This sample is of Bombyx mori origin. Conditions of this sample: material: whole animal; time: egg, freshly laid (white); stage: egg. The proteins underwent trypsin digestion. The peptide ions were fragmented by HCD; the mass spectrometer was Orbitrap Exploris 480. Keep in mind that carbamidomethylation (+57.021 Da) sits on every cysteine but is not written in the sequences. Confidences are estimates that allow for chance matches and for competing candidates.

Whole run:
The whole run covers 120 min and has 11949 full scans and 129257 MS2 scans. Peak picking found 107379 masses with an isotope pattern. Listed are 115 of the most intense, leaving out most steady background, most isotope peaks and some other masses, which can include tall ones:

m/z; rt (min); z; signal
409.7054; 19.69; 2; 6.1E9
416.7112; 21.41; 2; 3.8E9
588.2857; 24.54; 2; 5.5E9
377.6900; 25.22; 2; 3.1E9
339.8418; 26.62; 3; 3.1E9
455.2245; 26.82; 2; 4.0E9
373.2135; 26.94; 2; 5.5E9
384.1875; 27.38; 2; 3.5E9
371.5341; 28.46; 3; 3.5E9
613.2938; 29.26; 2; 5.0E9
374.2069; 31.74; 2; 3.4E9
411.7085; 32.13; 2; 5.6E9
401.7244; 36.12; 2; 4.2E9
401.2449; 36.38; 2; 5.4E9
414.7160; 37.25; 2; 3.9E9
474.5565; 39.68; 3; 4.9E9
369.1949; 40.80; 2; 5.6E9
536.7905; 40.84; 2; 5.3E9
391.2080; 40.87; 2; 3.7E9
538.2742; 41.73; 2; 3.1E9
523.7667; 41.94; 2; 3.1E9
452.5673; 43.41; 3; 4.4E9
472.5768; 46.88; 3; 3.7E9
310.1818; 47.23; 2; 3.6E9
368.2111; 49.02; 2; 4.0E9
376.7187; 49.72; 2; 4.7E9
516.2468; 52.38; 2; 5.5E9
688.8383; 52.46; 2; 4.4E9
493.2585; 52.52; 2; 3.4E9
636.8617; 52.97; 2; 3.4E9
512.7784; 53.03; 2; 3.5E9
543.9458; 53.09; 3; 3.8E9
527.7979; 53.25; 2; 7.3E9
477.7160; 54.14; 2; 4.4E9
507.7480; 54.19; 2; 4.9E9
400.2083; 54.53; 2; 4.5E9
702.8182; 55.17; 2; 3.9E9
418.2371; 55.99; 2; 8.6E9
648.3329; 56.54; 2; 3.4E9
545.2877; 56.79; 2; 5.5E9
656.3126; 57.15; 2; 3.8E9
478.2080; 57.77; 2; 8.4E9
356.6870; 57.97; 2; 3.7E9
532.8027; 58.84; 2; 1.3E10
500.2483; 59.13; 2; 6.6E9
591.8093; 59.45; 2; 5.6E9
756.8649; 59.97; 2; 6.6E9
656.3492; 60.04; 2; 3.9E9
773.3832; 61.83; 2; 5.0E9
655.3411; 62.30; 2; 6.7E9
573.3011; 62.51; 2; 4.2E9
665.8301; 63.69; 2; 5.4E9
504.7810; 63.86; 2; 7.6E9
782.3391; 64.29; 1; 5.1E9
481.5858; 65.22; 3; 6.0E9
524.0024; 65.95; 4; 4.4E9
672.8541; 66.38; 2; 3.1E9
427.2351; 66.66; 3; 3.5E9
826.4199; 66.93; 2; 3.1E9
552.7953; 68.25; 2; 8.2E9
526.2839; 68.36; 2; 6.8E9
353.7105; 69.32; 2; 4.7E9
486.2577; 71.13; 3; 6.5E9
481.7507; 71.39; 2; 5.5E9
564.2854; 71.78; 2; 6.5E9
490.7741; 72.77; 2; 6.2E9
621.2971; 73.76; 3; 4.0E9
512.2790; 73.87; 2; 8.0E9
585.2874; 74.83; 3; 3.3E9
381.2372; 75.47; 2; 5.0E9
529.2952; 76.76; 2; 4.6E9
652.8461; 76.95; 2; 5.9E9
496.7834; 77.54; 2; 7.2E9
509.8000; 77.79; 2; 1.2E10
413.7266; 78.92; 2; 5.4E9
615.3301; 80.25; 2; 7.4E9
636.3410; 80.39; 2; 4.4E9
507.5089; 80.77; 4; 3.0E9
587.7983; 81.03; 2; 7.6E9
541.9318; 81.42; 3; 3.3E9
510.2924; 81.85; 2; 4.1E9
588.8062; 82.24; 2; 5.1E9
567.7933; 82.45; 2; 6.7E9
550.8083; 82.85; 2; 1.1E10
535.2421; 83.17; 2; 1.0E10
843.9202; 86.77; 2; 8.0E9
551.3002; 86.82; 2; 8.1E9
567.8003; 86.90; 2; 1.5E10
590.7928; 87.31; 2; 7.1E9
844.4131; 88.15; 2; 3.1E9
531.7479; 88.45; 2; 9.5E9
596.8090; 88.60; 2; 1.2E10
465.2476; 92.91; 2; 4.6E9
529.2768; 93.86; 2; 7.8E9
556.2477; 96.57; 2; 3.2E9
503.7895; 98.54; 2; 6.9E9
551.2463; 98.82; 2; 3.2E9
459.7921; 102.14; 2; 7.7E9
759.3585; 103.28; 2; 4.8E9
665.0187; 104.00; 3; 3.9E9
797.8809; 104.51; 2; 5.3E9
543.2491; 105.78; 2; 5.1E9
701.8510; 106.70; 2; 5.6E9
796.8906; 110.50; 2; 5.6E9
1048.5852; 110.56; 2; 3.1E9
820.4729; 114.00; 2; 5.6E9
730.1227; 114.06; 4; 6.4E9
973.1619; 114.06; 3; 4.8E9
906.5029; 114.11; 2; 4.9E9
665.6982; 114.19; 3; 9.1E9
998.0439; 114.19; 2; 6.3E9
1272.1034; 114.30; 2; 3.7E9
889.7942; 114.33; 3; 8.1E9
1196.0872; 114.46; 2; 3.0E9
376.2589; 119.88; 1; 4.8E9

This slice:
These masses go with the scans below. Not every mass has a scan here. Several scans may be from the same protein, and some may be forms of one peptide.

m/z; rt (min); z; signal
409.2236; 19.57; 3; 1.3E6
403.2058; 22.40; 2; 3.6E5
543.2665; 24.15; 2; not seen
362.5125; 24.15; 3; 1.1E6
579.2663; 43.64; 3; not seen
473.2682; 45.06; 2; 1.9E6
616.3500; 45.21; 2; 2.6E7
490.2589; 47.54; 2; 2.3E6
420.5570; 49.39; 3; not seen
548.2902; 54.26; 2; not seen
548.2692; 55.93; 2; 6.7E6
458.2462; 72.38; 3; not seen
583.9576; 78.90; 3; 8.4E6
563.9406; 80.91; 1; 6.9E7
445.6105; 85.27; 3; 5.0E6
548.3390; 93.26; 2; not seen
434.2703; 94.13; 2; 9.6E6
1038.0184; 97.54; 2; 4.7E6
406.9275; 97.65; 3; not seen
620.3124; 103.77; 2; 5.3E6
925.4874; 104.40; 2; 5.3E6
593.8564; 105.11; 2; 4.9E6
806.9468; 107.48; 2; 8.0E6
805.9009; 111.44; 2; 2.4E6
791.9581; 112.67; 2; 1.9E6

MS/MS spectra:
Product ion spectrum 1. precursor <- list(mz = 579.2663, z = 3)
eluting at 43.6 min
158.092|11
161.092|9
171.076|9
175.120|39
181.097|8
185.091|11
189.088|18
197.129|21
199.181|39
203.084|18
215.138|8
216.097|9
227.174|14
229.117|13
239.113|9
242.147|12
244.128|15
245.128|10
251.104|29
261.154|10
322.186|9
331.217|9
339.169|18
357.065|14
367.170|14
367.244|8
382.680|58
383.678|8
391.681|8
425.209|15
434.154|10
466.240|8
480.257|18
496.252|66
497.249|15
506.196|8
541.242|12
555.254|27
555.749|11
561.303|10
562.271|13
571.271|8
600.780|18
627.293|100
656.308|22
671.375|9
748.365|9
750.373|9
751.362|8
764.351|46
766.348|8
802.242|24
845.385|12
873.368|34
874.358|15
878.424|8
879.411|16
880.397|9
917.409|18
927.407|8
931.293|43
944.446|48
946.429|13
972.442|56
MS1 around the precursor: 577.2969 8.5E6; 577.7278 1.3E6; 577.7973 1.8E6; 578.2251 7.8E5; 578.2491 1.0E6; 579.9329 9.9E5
Peak labels: y5 627.293 | y4 496.252 | y6^2 382.680 | b8 972.442 | a8 944.446 | y6 764.351 | y1 175.120 | b7 873.368 | int. YS 251.104 | b9^2 555.254 | int. MA 203.084 | y3 425.209 | y1-17 158.092 | y2-17 245.128 | b3 367.244
Shortlist: {"RPICECGVHMAYSR": "99%"}
From: Protein arginine N-methyltransferase domain-containing protein (A0A8R2APN2)

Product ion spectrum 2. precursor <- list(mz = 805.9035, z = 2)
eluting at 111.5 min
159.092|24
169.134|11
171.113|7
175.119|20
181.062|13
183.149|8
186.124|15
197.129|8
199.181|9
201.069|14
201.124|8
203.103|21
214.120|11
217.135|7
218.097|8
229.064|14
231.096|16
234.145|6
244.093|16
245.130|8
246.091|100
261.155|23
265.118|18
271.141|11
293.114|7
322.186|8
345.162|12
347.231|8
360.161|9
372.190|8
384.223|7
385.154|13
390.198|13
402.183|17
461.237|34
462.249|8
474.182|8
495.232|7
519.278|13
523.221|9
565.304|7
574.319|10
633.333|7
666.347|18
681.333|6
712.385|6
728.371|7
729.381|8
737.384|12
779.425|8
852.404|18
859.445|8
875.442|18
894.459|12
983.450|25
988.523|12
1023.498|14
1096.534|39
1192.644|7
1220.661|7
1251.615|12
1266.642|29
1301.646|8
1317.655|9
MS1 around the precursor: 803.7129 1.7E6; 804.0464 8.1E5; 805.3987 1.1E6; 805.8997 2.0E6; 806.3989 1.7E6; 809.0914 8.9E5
Peak labels: b2 246.091 | y9 1096.534 | y4 461.237 | y11 1266.642 | y8 983.450 | y2 261.155 | y7 852.404 | b4 402.183 | int. EN 244.093 | int. NV-28 186.124 | b2-17 229.064 | y3 390.198 | b4-17 385.154 | y6 737.384 | b3 345.162 | int. NVG 271.141 | int. NV 214.120 | y5 574.319 | int. LMD 360.161 | int. LMDY 523.221 | int. LM 245.130 | y3-18 372.190 | a2 218.097 | int. LM-28 217.135 | int. NVGI 384.223 | int. GI 171.113
Shortlist: {"MNVGILMDYIAENK": "99%"}
From: Protein arginine N-methyltransferase domain-containing protein (A0A8R2APN2)

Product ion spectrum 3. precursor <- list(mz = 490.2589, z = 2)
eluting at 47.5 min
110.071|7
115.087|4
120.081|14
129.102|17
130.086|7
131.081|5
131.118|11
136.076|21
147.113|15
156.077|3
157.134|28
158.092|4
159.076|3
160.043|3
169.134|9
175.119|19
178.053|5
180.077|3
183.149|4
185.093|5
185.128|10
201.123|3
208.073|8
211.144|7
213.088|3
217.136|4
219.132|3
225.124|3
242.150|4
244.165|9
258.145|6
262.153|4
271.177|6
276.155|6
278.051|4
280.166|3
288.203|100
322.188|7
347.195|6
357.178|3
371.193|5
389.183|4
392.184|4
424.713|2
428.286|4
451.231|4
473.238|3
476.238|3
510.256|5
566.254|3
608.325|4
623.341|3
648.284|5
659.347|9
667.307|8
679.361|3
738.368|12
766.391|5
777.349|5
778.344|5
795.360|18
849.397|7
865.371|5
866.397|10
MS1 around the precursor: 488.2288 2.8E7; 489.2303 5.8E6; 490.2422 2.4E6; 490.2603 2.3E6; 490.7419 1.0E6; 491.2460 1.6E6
Peak labels: Imm-Y 136.076 | y1-18 129.102 | y1 147.113 | y6 738.368 | y1-17 130.086 | y7-17 849.397 | y2 276.155 | y2-18 258.145 | y3 347.195 | y4 510.256 | b2 242.150 | b2-17 225.124 | y5 623.341 | b3 357.178 | y7-18^2 424.713
Shortlist: {"LQDLYAEK": "95%"}
From: TOG domain-containing protein (A0A8R2LZP2)

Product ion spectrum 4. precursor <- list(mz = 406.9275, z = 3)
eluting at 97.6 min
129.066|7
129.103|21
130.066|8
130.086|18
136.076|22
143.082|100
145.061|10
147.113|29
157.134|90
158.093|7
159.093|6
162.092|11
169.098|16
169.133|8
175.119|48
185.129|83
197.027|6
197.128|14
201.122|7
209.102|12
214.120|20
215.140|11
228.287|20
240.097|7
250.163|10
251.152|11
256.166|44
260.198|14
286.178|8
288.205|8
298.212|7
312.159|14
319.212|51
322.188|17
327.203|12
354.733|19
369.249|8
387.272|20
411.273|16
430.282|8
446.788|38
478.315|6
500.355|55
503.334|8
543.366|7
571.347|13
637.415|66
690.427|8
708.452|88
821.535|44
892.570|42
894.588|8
Peak labels: b2 143.082 | int. AL-28 157.134 | y6 708.452 | int. AL 185.129 | y5 637.415 | y4 500.355 | y5^2 319.212 | y1 175.119 | y7 821.535 | int. AAL 256.166 | y8 892.570 | y8^2 446.788 | y3 387.272 | b3 214.120 | y6^2 354.733 | int. LAH 322.188 | y7^2 411.273 | int. AH 209.102 | b4 327.203 | int. HL 251.152 | y2 288.205 | y9^2 503.334 | int. ALAL 369.249 | int. LAL 298.212 | y1-17 158.093
Shortlist: {"AAALALAHLVLR": "99%"}
From: TOG domain-containing protein (A0A8R2LZP2)

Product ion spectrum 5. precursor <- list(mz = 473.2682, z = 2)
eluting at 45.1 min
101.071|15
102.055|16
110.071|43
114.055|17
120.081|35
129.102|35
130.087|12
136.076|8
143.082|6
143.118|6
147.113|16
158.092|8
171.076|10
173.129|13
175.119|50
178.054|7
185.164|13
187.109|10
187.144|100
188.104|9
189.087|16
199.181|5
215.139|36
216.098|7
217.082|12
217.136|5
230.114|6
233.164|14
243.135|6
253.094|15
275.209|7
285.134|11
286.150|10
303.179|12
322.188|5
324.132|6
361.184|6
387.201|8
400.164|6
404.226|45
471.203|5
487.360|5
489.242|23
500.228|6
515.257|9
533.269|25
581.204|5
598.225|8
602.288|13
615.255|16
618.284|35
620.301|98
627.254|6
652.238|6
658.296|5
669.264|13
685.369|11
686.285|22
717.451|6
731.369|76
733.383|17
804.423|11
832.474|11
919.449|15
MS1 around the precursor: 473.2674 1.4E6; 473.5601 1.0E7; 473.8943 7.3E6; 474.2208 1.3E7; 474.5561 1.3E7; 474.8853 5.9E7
Peak labels: y1-18 129.102 | b1 114.055 | Imm-E 102.055 | y1 147.113 | y1-17 130.087 | y7 832.474 | y2 275.209 | y6 717.451 | y4 487.360
Shortlist: {"(+42.01)-ADTEVLKK": "90%"}
From: TOG domain-containing protein (A0A8R2LZP2)
Looks chimeric with: NTFHDAISETQR (3+), giving y1 175.119 | b2 216.098 | y2 303.179 | y3 404.226 | b4 500.228 | y4 533.269 | b5 615.255 | y5 620.301 | b6 686.285 | y6 733.383 | y7 804.423 | y8 919.449

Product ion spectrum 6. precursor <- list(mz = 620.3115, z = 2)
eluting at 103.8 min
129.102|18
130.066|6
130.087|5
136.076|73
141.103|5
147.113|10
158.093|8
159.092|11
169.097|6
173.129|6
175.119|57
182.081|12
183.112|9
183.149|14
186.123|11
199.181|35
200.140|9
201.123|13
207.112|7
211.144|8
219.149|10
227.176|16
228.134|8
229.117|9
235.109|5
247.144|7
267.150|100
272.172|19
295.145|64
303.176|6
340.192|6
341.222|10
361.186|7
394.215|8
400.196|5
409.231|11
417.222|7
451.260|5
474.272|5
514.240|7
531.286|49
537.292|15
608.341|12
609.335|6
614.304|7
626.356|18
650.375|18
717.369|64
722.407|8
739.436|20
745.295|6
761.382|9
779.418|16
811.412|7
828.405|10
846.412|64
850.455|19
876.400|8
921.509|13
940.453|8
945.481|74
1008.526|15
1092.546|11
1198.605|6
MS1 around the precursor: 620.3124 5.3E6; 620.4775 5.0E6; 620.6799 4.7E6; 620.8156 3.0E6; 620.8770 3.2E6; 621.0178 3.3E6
Peak labels: a2 267.150 | y8 945.481 | y6 717.369 | b2 295.145 | y7 846.412 | y1 175.119 | y5 531.286 | int. VE-28 201.123 | Imm-W 159.092 | y9 1092.546 | int. FV-28 219.149 | y7-18 828.405 | int. VE 229.117 | b3 394.215 | y1-17 158.093 | y3 361.186 | int. FV 247.144 | y4 474.272
Shortlist: {"FFVEWGLADR": "99%"}
From: TOG domain-containing protein (A0A8R2LZP2)

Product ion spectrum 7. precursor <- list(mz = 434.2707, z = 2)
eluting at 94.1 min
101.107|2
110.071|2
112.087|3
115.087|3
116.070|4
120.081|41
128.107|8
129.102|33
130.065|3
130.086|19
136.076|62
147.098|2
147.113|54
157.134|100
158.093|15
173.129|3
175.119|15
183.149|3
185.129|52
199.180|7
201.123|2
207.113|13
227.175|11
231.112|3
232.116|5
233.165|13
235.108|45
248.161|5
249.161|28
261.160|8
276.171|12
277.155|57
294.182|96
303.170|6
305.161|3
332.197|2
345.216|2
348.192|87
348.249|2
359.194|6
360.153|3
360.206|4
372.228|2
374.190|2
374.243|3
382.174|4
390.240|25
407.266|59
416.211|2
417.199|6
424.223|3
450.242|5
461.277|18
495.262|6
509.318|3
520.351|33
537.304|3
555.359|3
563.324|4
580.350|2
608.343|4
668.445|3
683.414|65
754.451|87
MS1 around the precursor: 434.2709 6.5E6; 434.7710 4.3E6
Peak labels: a2 157.134 | y2 294.182 | b3 348.192 | y6 754.451 | y5 683.414 | Imm-Y 136.076 | y3 407.266 | y2-17 277.155 | y1 147.113 | b2 185.129 | int. AY 235.108 | Imm-F 120.081 | y4 520.351 | y1-18 129.102 | y3-17 390.240 | y1-17 130.086 | b4 461.277 | int. AY-28 207.113 | int. LF-28 233.165 | y2-18 276.171 | int. LL 227.175 | int. LF 261.160 | int. LL-28 199.180 | int. YLLF 537.304 | int. LLF 374.243 | Imm-K 101.107
Shortlist: {"IAYLLFK": "99%"}
From: Protein arginine N-methyltransferase domain-containing protein (A0A8R2APN2)

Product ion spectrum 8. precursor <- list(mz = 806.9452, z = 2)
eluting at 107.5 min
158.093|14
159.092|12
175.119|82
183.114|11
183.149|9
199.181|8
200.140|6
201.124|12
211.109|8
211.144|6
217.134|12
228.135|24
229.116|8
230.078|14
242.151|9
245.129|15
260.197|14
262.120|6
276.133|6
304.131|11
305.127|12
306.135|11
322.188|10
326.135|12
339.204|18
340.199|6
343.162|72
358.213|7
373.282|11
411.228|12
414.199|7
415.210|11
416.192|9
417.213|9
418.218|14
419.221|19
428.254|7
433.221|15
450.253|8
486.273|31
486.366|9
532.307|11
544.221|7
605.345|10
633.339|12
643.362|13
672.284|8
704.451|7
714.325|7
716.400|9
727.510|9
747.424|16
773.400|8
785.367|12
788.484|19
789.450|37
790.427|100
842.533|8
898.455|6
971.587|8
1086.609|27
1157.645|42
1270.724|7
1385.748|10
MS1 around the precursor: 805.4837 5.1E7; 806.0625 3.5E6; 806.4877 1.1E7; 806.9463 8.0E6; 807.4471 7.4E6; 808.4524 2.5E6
Peak labels: b3 343.162 | y10 1157.645 | y9 1086.609 | b2 228.135 | y2 260.197 | b3-17 326.135 | y3 373.282 | y12 1385.748 | y4 486.366 | y6 727.510 | y7 842.533 | y8 971.587 | b2-17 211.109 | int. NDLA 414.199 | y11 1270.724 | a2 200.140
Shortlist: {"LNDLADEDLQIILK": "99%"}
From: Protein arginine N-methyltransferase domain-containing protein (A0A8R2APN2)

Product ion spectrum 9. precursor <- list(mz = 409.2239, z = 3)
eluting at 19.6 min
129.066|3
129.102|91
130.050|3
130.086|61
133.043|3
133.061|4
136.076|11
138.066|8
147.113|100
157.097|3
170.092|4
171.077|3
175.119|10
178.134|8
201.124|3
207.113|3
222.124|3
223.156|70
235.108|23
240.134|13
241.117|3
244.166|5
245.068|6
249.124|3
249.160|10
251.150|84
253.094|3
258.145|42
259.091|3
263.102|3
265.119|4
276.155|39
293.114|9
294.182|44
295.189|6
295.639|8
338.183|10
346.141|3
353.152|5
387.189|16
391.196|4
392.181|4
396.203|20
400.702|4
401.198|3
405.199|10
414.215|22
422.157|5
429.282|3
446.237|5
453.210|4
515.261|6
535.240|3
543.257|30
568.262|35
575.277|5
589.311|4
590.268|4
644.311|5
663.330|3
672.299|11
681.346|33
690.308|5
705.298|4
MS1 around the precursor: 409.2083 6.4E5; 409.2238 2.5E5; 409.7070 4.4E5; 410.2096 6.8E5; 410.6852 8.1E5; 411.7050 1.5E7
Peak labels: none made
Shortlist: unknown

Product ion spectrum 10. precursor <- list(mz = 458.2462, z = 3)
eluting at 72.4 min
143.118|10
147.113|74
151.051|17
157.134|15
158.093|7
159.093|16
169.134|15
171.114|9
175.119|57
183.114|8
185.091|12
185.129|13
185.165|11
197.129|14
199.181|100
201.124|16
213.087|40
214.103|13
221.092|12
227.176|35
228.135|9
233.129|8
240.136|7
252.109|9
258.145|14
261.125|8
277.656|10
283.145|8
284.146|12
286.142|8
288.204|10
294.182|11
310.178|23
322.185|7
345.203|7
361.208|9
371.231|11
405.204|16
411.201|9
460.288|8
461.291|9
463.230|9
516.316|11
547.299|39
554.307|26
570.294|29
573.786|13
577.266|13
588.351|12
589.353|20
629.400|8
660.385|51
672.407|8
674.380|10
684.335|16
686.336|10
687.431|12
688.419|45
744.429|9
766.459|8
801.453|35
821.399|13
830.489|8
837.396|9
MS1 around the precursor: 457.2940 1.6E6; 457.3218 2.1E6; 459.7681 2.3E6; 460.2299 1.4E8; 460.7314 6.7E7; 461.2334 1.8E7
Peak labels: a2 199.181 | y1 147.113 | b2 227.176 | y4 570.294 | y2 310.178 | y5 684.335 | y6 821.399 | y9^2 573.786 | int. PDIH 463.230 | y6^2 411.201 | b6^2 345.203
Shortlist: {"ILPDIHNPYYK": "99%"}
From: Rap1 Myb domain-containing protein (A0A8R2M654)

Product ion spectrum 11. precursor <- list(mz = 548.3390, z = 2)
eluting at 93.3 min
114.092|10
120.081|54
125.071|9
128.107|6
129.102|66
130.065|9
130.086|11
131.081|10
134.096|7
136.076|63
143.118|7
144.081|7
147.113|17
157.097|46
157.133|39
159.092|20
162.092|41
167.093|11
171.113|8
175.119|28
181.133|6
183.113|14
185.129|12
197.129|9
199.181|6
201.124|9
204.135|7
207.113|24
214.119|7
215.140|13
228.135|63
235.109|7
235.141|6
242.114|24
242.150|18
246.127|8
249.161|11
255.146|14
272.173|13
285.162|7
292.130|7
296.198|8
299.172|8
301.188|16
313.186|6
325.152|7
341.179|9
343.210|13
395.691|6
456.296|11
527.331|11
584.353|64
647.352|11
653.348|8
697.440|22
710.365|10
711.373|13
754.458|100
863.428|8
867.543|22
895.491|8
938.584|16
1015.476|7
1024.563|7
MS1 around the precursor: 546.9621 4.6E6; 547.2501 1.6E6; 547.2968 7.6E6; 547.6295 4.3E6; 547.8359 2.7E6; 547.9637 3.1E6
Peak labels: y8 754.458 | a2 129.102 | y6 584.353 | b3 228.135 | b2 157.097 | int. AL-28 157.133 | y1 175.119 | y7 697.440 | y9 867.543 | int. ALG 242.150 | y10 938.584 | y2-17 255.146 | y2 272.173 | y3 343.210 | int. AL 185.129 | y4 456.296 | y5 527.331 | int. GLGA 299.172 | int. VA 171.113 | int. VA-28 143.118 | int. GALA 313.186
Shortlist: {"GVALGLGALAPR as its M+1 isotope": "99%"}
From: TOG domain-containing protein (A0A8R2LZP2)

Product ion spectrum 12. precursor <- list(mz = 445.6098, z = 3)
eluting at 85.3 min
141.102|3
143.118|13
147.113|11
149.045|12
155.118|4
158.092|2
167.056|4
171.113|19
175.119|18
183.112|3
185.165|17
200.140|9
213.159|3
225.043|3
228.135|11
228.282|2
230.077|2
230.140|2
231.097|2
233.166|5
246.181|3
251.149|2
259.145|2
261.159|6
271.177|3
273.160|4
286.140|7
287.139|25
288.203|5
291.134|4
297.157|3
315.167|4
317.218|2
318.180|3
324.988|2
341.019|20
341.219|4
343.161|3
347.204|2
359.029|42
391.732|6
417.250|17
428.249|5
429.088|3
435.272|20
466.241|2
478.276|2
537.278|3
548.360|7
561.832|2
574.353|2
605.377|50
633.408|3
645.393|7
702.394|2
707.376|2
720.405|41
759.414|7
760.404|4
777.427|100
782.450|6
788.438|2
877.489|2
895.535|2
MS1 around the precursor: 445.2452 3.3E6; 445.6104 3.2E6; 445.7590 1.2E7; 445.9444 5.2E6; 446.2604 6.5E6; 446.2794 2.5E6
Peak labels: a2 185.165 | y1 147.113 | y7 645.393 | y8 782.450 | y8^2 391.732 | b2 213.159 | y2 246.181 | y11^2 561.832 | y9 895.535 | y6 574.353 | y3 317.218
Shortlist: {"VINLLHAASVAVK": "90%"}
From: TOG domain-containing protein (A0A8R2LZP2)
Looks chimeric with: LGDGLFLR (2+), giving b2 171.113 | y1 175.119 | b3 286.140 | y2 288.203 | b4 343.161 | y3 435.272 | y5 605.377 | y6 720.405 | y7 777.427

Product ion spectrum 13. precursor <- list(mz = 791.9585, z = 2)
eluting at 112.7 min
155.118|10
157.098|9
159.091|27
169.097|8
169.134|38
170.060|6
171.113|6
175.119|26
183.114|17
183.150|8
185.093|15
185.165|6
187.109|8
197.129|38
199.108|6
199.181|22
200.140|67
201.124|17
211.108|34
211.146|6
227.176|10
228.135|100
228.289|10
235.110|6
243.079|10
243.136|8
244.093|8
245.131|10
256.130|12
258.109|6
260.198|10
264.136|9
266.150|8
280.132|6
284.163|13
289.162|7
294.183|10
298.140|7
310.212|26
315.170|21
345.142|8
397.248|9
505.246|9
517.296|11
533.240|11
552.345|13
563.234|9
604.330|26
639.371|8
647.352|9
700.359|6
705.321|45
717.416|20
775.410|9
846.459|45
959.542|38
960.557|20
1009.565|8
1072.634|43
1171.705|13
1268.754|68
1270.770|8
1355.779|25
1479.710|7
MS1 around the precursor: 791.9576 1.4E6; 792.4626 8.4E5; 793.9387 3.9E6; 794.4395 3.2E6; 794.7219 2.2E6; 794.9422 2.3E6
Peak labels: b2 228.135 | y11 1268.754 | a2 200.140 | y7 846.459 | y9 1072.634 | int. PV 197.129 | int. PV-28 169.134 | y8 959.542 | b2-17 211.108 | y5 604.330 | int. PVL 310.212 | y12 1355.779 | int. LL-28 199.181 | b3 315.170 | y6 717.416 | int. LS-18 183.114 | int. LS 201.124 | int. SP 185.093 | int. SPV 284.163 | y10 1171.705 | y4 517.296 | y2 260.198 | int. LL 227.176 | int. SP-28 157.098 | int. LSPV 397.248 | int. SPV-18 266.150 | int. LE 243.136 | int. SEQ 345.142 | b3-17 298.140 | int. EQ 258.109
Shortlist: {"NLSPVLLEISEQLK": "99%"}
From: TOG domain-containing protein (A0A8R2LZP2)

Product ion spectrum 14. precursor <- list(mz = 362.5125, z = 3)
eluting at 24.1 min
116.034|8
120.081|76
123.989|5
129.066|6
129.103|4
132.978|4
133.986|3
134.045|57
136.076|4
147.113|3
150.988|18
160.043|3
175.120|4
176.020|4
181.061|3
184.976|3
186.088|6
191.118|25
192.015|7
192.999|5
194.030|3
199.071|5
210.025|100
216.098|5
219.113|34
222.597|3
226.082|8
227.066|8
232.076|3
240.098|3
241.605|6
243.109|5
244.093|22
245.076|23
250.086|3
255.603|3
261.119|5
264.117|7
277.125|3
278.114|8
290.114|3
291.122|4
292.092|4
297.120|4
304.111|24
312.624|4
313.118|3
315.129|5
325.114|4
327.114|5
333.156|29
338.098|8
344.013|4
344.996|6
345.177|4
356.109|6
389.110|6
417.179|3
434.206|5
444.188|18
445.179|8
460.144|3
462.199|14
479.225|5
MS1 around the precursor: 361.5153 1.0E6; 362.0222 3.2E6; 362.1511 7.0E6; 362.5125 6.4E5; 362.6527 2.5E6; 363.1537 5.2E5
Peak labels: y1 175.120
Shortlist: {"ILDSESHER": "60%", "other": "40%"}
From: TOG domain-containing protein (A0A8R2LZP2), if the peptide is right

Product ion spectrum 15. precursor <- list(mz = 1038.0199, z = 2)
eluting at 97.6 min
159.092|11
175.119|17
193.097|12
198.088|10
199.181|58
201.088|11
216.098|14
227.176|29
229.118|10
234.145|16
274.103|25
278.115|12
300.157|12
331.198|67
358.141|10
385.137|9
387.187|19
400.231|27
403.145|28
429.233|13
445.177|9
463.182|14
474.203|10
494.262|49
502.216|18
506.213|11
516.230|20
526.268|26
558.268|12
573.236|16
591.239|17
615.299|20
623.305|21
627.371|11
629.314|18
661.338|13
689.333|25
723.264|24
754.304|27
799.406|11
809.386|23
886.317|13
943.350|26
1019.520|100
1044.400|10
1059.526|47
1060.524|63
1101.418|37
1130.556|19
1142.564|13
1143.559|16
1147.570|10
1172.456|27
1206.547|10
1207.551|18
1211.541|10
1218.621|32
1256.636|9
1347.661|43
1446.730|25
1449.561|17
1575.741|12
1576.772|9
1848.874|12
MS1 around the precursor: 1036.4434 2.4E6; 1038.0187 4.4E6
Peak labels: y8 1019.520 | y3 331.198 | a2 199.181 | y4 494.262 | y11 1347.661 | y10 1218.621 | b2 227.176 | int. SDAE 403.145 | int. PLWE 526.268 | int. SDA 274.103 | y12 1446.730 | int. PLWEY 689.333 | y6 809.386 | y5 623.305 | int. ISDA 387.187 | y9-17 1130.556 | b6 629.314 | y2 234.145 | b4 429.233 | y16 1848.874 | int. AEV 300.157 | int. AE 201.088 | Imm-W 159.092 | y9 1147.570 | int. EV 229.118
Shortlist: {"LISDAEVEAQPLWEYPSK": "99%"}
From: Protein arginine N-methyltransferase domain-containing protein (A0A8R2APN2)

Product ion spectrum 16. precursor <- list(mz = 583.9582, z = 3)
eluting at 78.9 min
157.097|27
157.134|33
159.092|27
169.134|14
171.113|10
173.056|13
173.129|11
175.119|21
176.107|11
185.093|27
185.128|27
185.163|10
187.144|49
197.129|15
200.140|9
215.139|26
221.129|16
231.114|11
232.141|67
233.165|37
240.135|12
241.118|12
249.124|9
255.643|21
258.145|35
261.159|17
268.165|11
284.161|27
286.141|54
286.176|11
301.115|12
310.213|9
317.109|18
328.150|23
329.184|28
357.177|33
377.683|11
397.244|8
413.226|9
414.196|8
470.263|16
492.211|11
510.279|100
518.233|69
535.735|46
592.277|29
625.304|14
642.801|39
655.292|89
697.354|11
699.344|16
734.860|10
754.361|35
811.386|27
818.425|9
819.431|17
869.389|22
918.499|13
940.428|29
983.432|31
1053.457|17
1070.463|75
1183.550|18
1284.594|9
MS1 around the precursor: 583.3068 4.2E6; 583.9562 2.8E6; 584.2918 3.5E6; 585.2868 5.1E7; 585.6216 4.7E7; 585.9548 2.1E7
Peak labels: y4 510.279 | int. ENI 357.177 | y7 940.428 | y6 811.386 | Imm-W 159.092 | b3 284.161 | a2 157.097 | b2 185.093 | y1 175.119 | y4^2 255.643 | y5 625.304 | int. GEN 301.115 | b7 697.354 | int. PVL 310.213 | y3 413.226 | b4 397.244 | int. LGEN 414.196
Shortlist: {"SPVLGENIEWDPHTR": "99%"}
From: Protein arginine N-methyltransferase domain-containing protein (A0A8R2APN2)

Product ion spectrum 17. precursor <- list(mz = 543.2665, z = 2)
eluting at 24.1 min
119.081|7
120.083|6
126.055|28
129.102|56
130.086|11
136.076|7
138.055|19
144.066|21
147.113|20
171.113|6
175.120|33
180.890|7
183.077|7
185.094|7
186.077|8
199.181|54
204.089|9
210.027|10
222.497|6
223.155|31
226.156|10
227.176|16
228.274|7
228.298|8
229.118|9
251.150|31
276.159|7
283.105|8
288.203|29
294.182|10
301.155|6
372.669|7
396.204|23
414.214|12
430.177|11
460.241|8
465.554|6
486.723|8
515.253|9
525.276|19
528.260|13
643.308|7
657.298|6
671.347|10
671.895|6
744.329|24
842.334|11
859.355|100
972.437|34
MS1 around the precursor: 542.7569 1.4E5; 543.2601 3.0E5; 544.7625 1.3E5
Peak labels: y7 859.355 | a2 199.181 | y8 972.437 | y1 175.120 | y6 744.329 | b2 227.176 | y4 528.260 | y7-17 842.334 | y7^2 430.177 | y8^2 486.723 | y6^2 372.669 | y5 657.298
Shortlist: {"ILDSESHER": "99%"}
From: TOG domain-containing protein (A0A8R2LZP2)

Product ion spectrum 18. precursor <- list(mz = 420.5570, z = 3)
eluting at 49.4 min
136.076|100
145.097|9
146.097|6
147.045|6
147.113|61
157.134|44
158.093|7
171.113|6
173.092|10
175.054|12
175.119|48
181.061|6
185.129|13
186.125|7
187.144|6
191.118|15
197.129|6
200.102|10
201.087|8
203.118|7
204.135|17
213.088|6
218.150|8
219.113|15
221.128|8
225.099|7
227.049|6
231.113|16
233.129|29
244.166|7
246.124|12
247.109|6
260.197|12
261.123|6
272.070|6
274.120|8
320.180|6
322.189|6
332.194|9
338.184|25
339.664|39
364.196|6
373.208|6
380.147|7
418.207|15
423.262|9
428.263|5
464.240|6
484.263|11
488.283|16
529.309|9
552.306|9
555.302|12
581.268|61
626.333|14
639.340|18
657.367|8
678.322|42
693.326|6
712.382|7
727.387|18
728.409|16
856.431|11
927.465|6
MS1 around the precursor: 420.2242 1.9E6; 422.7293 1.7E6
Peak labels: y1 175.119 | a2 157.134 | y7 727.387 | y6 626.333 | b2 185.129 | y5 555.302 | y4 484.263 | y8 856.431 | b3 332.194 | y1-17 158.093 | y9 927.465 | y9^2 464.240 | y7^2 364.196
Shortlist: {"ALFAETAAHTAR as its M+1 isotope": "99%"}
From: TOG domain-containing protein (A0A8R2LZP2)

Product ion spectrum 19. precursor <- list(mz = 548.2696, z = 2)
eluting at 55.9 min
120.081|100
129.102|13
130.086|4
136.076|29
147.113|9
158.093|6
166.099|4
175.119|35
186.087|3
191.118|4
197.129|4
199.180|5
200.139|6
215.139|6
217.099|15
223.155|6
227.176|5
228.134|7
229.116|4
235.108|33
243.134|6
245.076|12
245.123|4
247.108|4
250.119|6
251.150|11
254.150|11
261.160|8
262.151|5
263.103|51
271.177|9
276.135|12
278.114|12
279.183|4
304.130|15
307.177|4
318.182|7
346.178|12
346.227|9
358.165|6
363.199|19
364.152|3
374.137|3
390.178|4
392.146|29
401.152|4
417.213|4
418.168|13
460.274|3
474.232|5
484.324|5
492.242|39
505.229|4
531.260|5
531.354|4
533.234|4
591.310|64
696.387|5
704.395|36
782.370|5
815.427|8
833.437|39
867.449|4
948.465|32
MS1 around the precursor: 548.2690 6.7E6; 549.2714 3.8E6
Peak labels: Imm-F 120.081 | y5 591.310 | b2 263.103 | y4 492.242 | y7 833.437 | y6 704.395 | y1 175.119 | a2 235.108 | y8 948.465 | b3 392.146 | y3 363.199 | int. DE 245.076 | y7-18 815.427 | int. EL-28 215.139 | y1-17 158.093 | int. EL 243.134 | y4-18 474.232 | y2 262.151 | y2-17 245.123 | b4 505.229 | a3 364.152 | b3-18 374.137
Shortlist: {"FDELVETSR": "99%"}
From: Protein arginine N-methyltransferase domain-containing protein (A0A8R2APN2)

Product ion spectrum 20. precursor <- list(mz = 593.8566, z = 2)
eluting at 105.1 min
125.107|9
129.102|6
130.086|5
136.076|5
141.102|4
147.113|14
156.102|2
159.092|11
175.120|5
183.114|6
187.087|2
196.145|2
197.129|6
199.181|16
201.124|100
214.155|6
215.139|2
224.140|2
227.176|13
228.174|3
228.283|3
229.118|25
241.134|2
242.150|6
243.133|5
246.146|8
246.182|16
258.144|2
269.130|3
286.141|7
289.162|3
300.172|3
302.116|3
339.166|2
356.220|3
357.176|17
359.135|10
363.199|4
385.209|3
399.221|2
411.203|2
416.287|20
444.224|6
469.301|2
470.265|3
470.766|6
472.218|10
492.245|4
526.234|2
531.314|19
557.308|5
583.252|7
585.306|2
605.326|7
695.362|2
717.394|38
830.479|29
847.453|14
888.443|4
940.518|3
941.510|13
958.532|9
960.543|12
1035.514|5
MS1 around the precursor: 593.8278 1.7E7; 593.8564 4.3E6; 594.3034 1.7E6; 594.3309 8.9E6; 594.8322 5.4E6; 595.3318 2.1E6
Peak labels: a2 199.181 | y7 847.453 | b2 227.176 | y8 960.543 | y5 605.326 | y1 175.120 | y4 492.245 | y3 363.199 | b4 469.301
Shortlist: {"LLIELIESTR": "90%"}
From: TOG domain-containing protein (A0A8R2LZP2)

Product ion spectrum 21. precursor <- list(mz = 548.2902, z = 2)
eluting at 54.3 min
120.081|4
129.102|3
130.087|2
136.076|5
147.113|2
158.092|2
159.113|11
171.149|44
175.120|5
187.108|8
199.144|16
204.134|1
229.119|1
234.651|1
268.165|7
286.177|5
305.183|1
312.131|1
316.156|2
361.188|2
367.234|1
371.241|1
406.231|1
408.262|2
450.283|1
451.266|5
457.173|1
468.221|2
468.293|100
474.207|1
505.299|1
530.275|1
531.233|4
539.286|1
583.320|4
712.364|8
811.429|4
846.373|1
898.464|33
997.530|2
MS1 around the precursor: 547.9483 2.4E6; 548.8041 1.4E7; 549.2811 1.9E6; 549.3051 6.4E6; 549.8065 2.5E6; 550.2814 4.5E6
Peak labels: y2-17 187.108 | Imm-F 120.081 | y1-18 129.102 | y1 147.113 | y1-17 130.087 | y4 406.231 | y5 505.299 | y2 204.134 | y3 305.183 | prec-18^2 539.286
Shortlist: {"QEFSVVTTGK": "90%"}
From: Protein arginine N-methyltransferase domain-containing protein (A0A8R2APN2)

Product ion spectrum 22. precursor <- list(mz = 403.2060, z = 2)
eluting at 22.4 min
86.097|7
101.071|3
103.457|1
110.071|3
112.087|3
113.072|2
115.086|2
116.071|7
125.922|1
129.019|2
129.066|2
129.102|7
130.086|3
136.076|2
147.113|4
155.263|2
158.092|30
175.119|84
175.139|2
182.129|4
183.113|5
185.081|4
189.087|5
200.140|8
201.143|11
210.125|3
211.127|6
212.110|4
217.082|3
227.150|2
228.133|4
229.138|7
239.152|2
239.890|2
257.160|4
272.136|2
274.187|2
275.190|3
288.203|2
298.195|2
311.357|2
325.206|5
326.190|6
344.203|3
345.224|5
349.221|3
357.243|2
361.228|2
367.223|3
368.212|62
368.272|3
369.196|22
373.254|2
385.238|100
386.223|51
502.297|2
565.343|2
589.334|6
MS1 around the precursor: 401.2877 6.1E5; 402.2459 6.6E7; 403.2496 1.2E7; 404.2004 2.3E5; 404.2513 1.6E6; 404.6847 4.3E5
Peak labels: y1 175.119 | y1-17 158.092 | y5 589.334 | a2 189.087 | y2-17 257.160 | Imm-R-17 112.087 | b2 217.082 | y3 373.254 | y2 274.187 | y4 502.297
Shortlist: {"SESEVVR": "75%", "other": "25%"}
From: TOG domain-containing protein (A0A8R2LZP2), if the peptide is right

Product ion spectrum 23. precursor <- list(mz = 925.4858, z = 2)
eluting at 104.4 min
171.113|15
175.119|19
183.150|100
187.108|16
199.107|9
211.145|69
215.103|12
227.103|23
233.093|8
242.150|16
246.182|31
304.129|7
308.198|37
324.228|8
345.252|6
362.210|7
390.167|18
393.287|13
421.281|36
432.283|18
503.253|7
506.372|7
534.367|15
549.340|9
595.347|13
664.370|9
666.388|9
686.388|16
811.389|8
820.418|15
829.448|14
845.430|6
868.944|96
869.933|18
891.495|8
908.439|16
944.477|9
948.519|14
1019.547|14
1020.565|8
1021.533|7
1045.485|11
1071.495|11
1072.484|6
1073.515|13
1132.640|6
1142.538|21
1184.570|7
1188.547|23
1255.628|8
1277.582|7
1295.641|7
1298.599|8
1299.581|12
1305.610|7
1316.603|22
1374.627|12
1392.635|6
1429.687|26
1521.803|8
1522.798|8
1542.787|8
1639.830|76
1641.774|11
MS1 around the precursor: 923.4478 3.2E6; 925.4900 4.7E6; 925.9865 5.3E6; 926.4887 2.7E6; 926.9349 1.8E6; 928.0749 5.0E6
Peak labels: a2 183.150 | y15^2 868.944 | y14 1639.830 | b2 211.145 | b3 308.198 | b4 421.281 | y2 246.182 | y12 1429.687 | y10 1188.547 | y11 1316.603 | y4 432.283 | int. SV 187.108 | int. LQ 242.150 | y14^2 820.418 | b5 534.367 | y7 829.448 | a4 393.287 | y9 1073.515 | y5 595.347 | y11-17 1299.581 | y6 666.388 | int. PPLLQ 549.340 | int. PPLLQD 664.370 | y8 944.477 | b11 1255.628 | int. PLL 324.228 | y13 1542.787 | y11-18 1298.599 | b9 1021.533 | a5 506.372 | y3 345.252
Shortlist: {"LPPLLQDEDYAYSVVK": "99%"}
From: TOG domain-containing protein (A0A8R2LZP2)

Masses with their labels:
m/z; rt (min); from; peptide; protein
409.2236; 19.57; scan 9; unassigned; -
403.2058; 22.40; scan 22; SESEVVR (uncertain); TOG domain-containing protein (A0A8R2LZP2), if the peptide is right
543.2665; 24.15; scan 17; ILDSESHER; TOG domain-containing protein (A0A8R2LZP2)
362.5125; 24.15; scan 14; ILDSESHER (uncertain); TOG domain-containing protein (A0A8R2LZP2), if the peptide is right
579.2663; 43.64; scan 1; RPICECGVHMAYSR; Protein arginine N-methyltransferase domain-containing protein (A0A8R2APN2)
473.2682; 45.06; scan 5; (+42.01)-ADTEVLKK; TOG domain-containing protein (A0A8R2LZP2)
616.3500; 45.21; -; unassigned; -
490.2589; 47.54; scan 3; LQDLYAEK; TOG domain-containing protein (A0A8R2LZP2)
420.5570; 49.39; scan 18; ALFAETAAHTAR as its M+1 isotope; TOG domain-containing protein (A0A8R2LZP2)
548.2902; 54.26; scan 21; QEFSVVTTGK; Protein arginine N-methyltransferase domain-containing protein (A0A8R2APN2)
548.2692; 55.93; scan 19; FDELVETSR; Protein arginine N-methyltransferase domain-containing protein (A0A8R2APN2)
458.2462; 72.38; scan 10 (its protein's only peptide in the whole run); ILPDIHNPYYK; Rap1 Myb domain-containing protein (A0A8R2M654) (rests on one peptide)
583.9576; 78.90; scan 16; SPVLGENIEWDPHTR; Protein arginine N-methyltransferase domain-containing protein (A0A8R2APN2)
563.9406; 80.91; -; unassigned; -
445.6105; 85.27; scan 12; VINLLHAASVAVK; TOG domain-containing protein (A0A8R2LZP2)
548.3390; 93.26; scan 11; GVALGLGALAPR as its M+1 isotope; TOG domain-containing protein (A0A8R2LZP2)
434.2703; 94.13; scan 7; IAYLLFK; Protein arginine N-methyltransferase domain-containing protein (A0A8R2APN2)
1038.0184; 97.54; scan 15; LISDAEVEAQPLWEYPSK; Protein arginine N-methyltransferase domain-containing protein (A0A8R2APN2)
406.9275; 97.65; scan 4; AAALALAHLVLR; TOG domain-containing protein (A0A8R2LZP2)
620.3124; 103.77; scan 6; FFVEWGLADR; TOG domain-containing protein (A0A8R2LZP2)
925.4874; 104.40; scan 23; LPPLLQDEDYAYSVVK; TOG domain-containing protein (A0A8R2LZP2)
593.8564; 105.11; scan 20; LLIELIESTR; TOG domain-containing protein (A0A8R2LZP2)
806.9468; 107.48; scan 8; LNDLADEDLQIILK; Protein arginine N-methyltransferase domain-containing protein (A0A8R2APN2)
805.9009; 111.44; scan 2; MNVGILMDYIAENK; Protein arginine N-methyltransferase domain-containing protein (A0A8R2APN2)
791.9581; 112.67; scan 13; NLSPVLLEISEQLK; TOG domain-containing protein (A0A8R2LZP2)

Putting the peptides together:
- Scans 1, 2, 7, 8, 15, 16, 19 and 21: 8 peptides of Protein arginine N-methyltransferase domain-containing protein (A0A8R2APN2). These scans cover residues 275-288, 343-352, 445-458, 516-529, 568-574, 620-646 and 710-724 of its 765 residues.
- Scans 3, 4, 5, 6, 11, 12, 13, 17, 18, 20 and 23: 11 peptides of TOG domain-containing protein (A0A8R2LZP2). These scans cover residues 2-9, 87-100, 381-401, 943-955, 1031-1040, 1097-1112, 1166-1177, 1189-1196, 1223-1234 and 1246-1255 of its 2659 residues. Scans 14 and 22 may belong here too.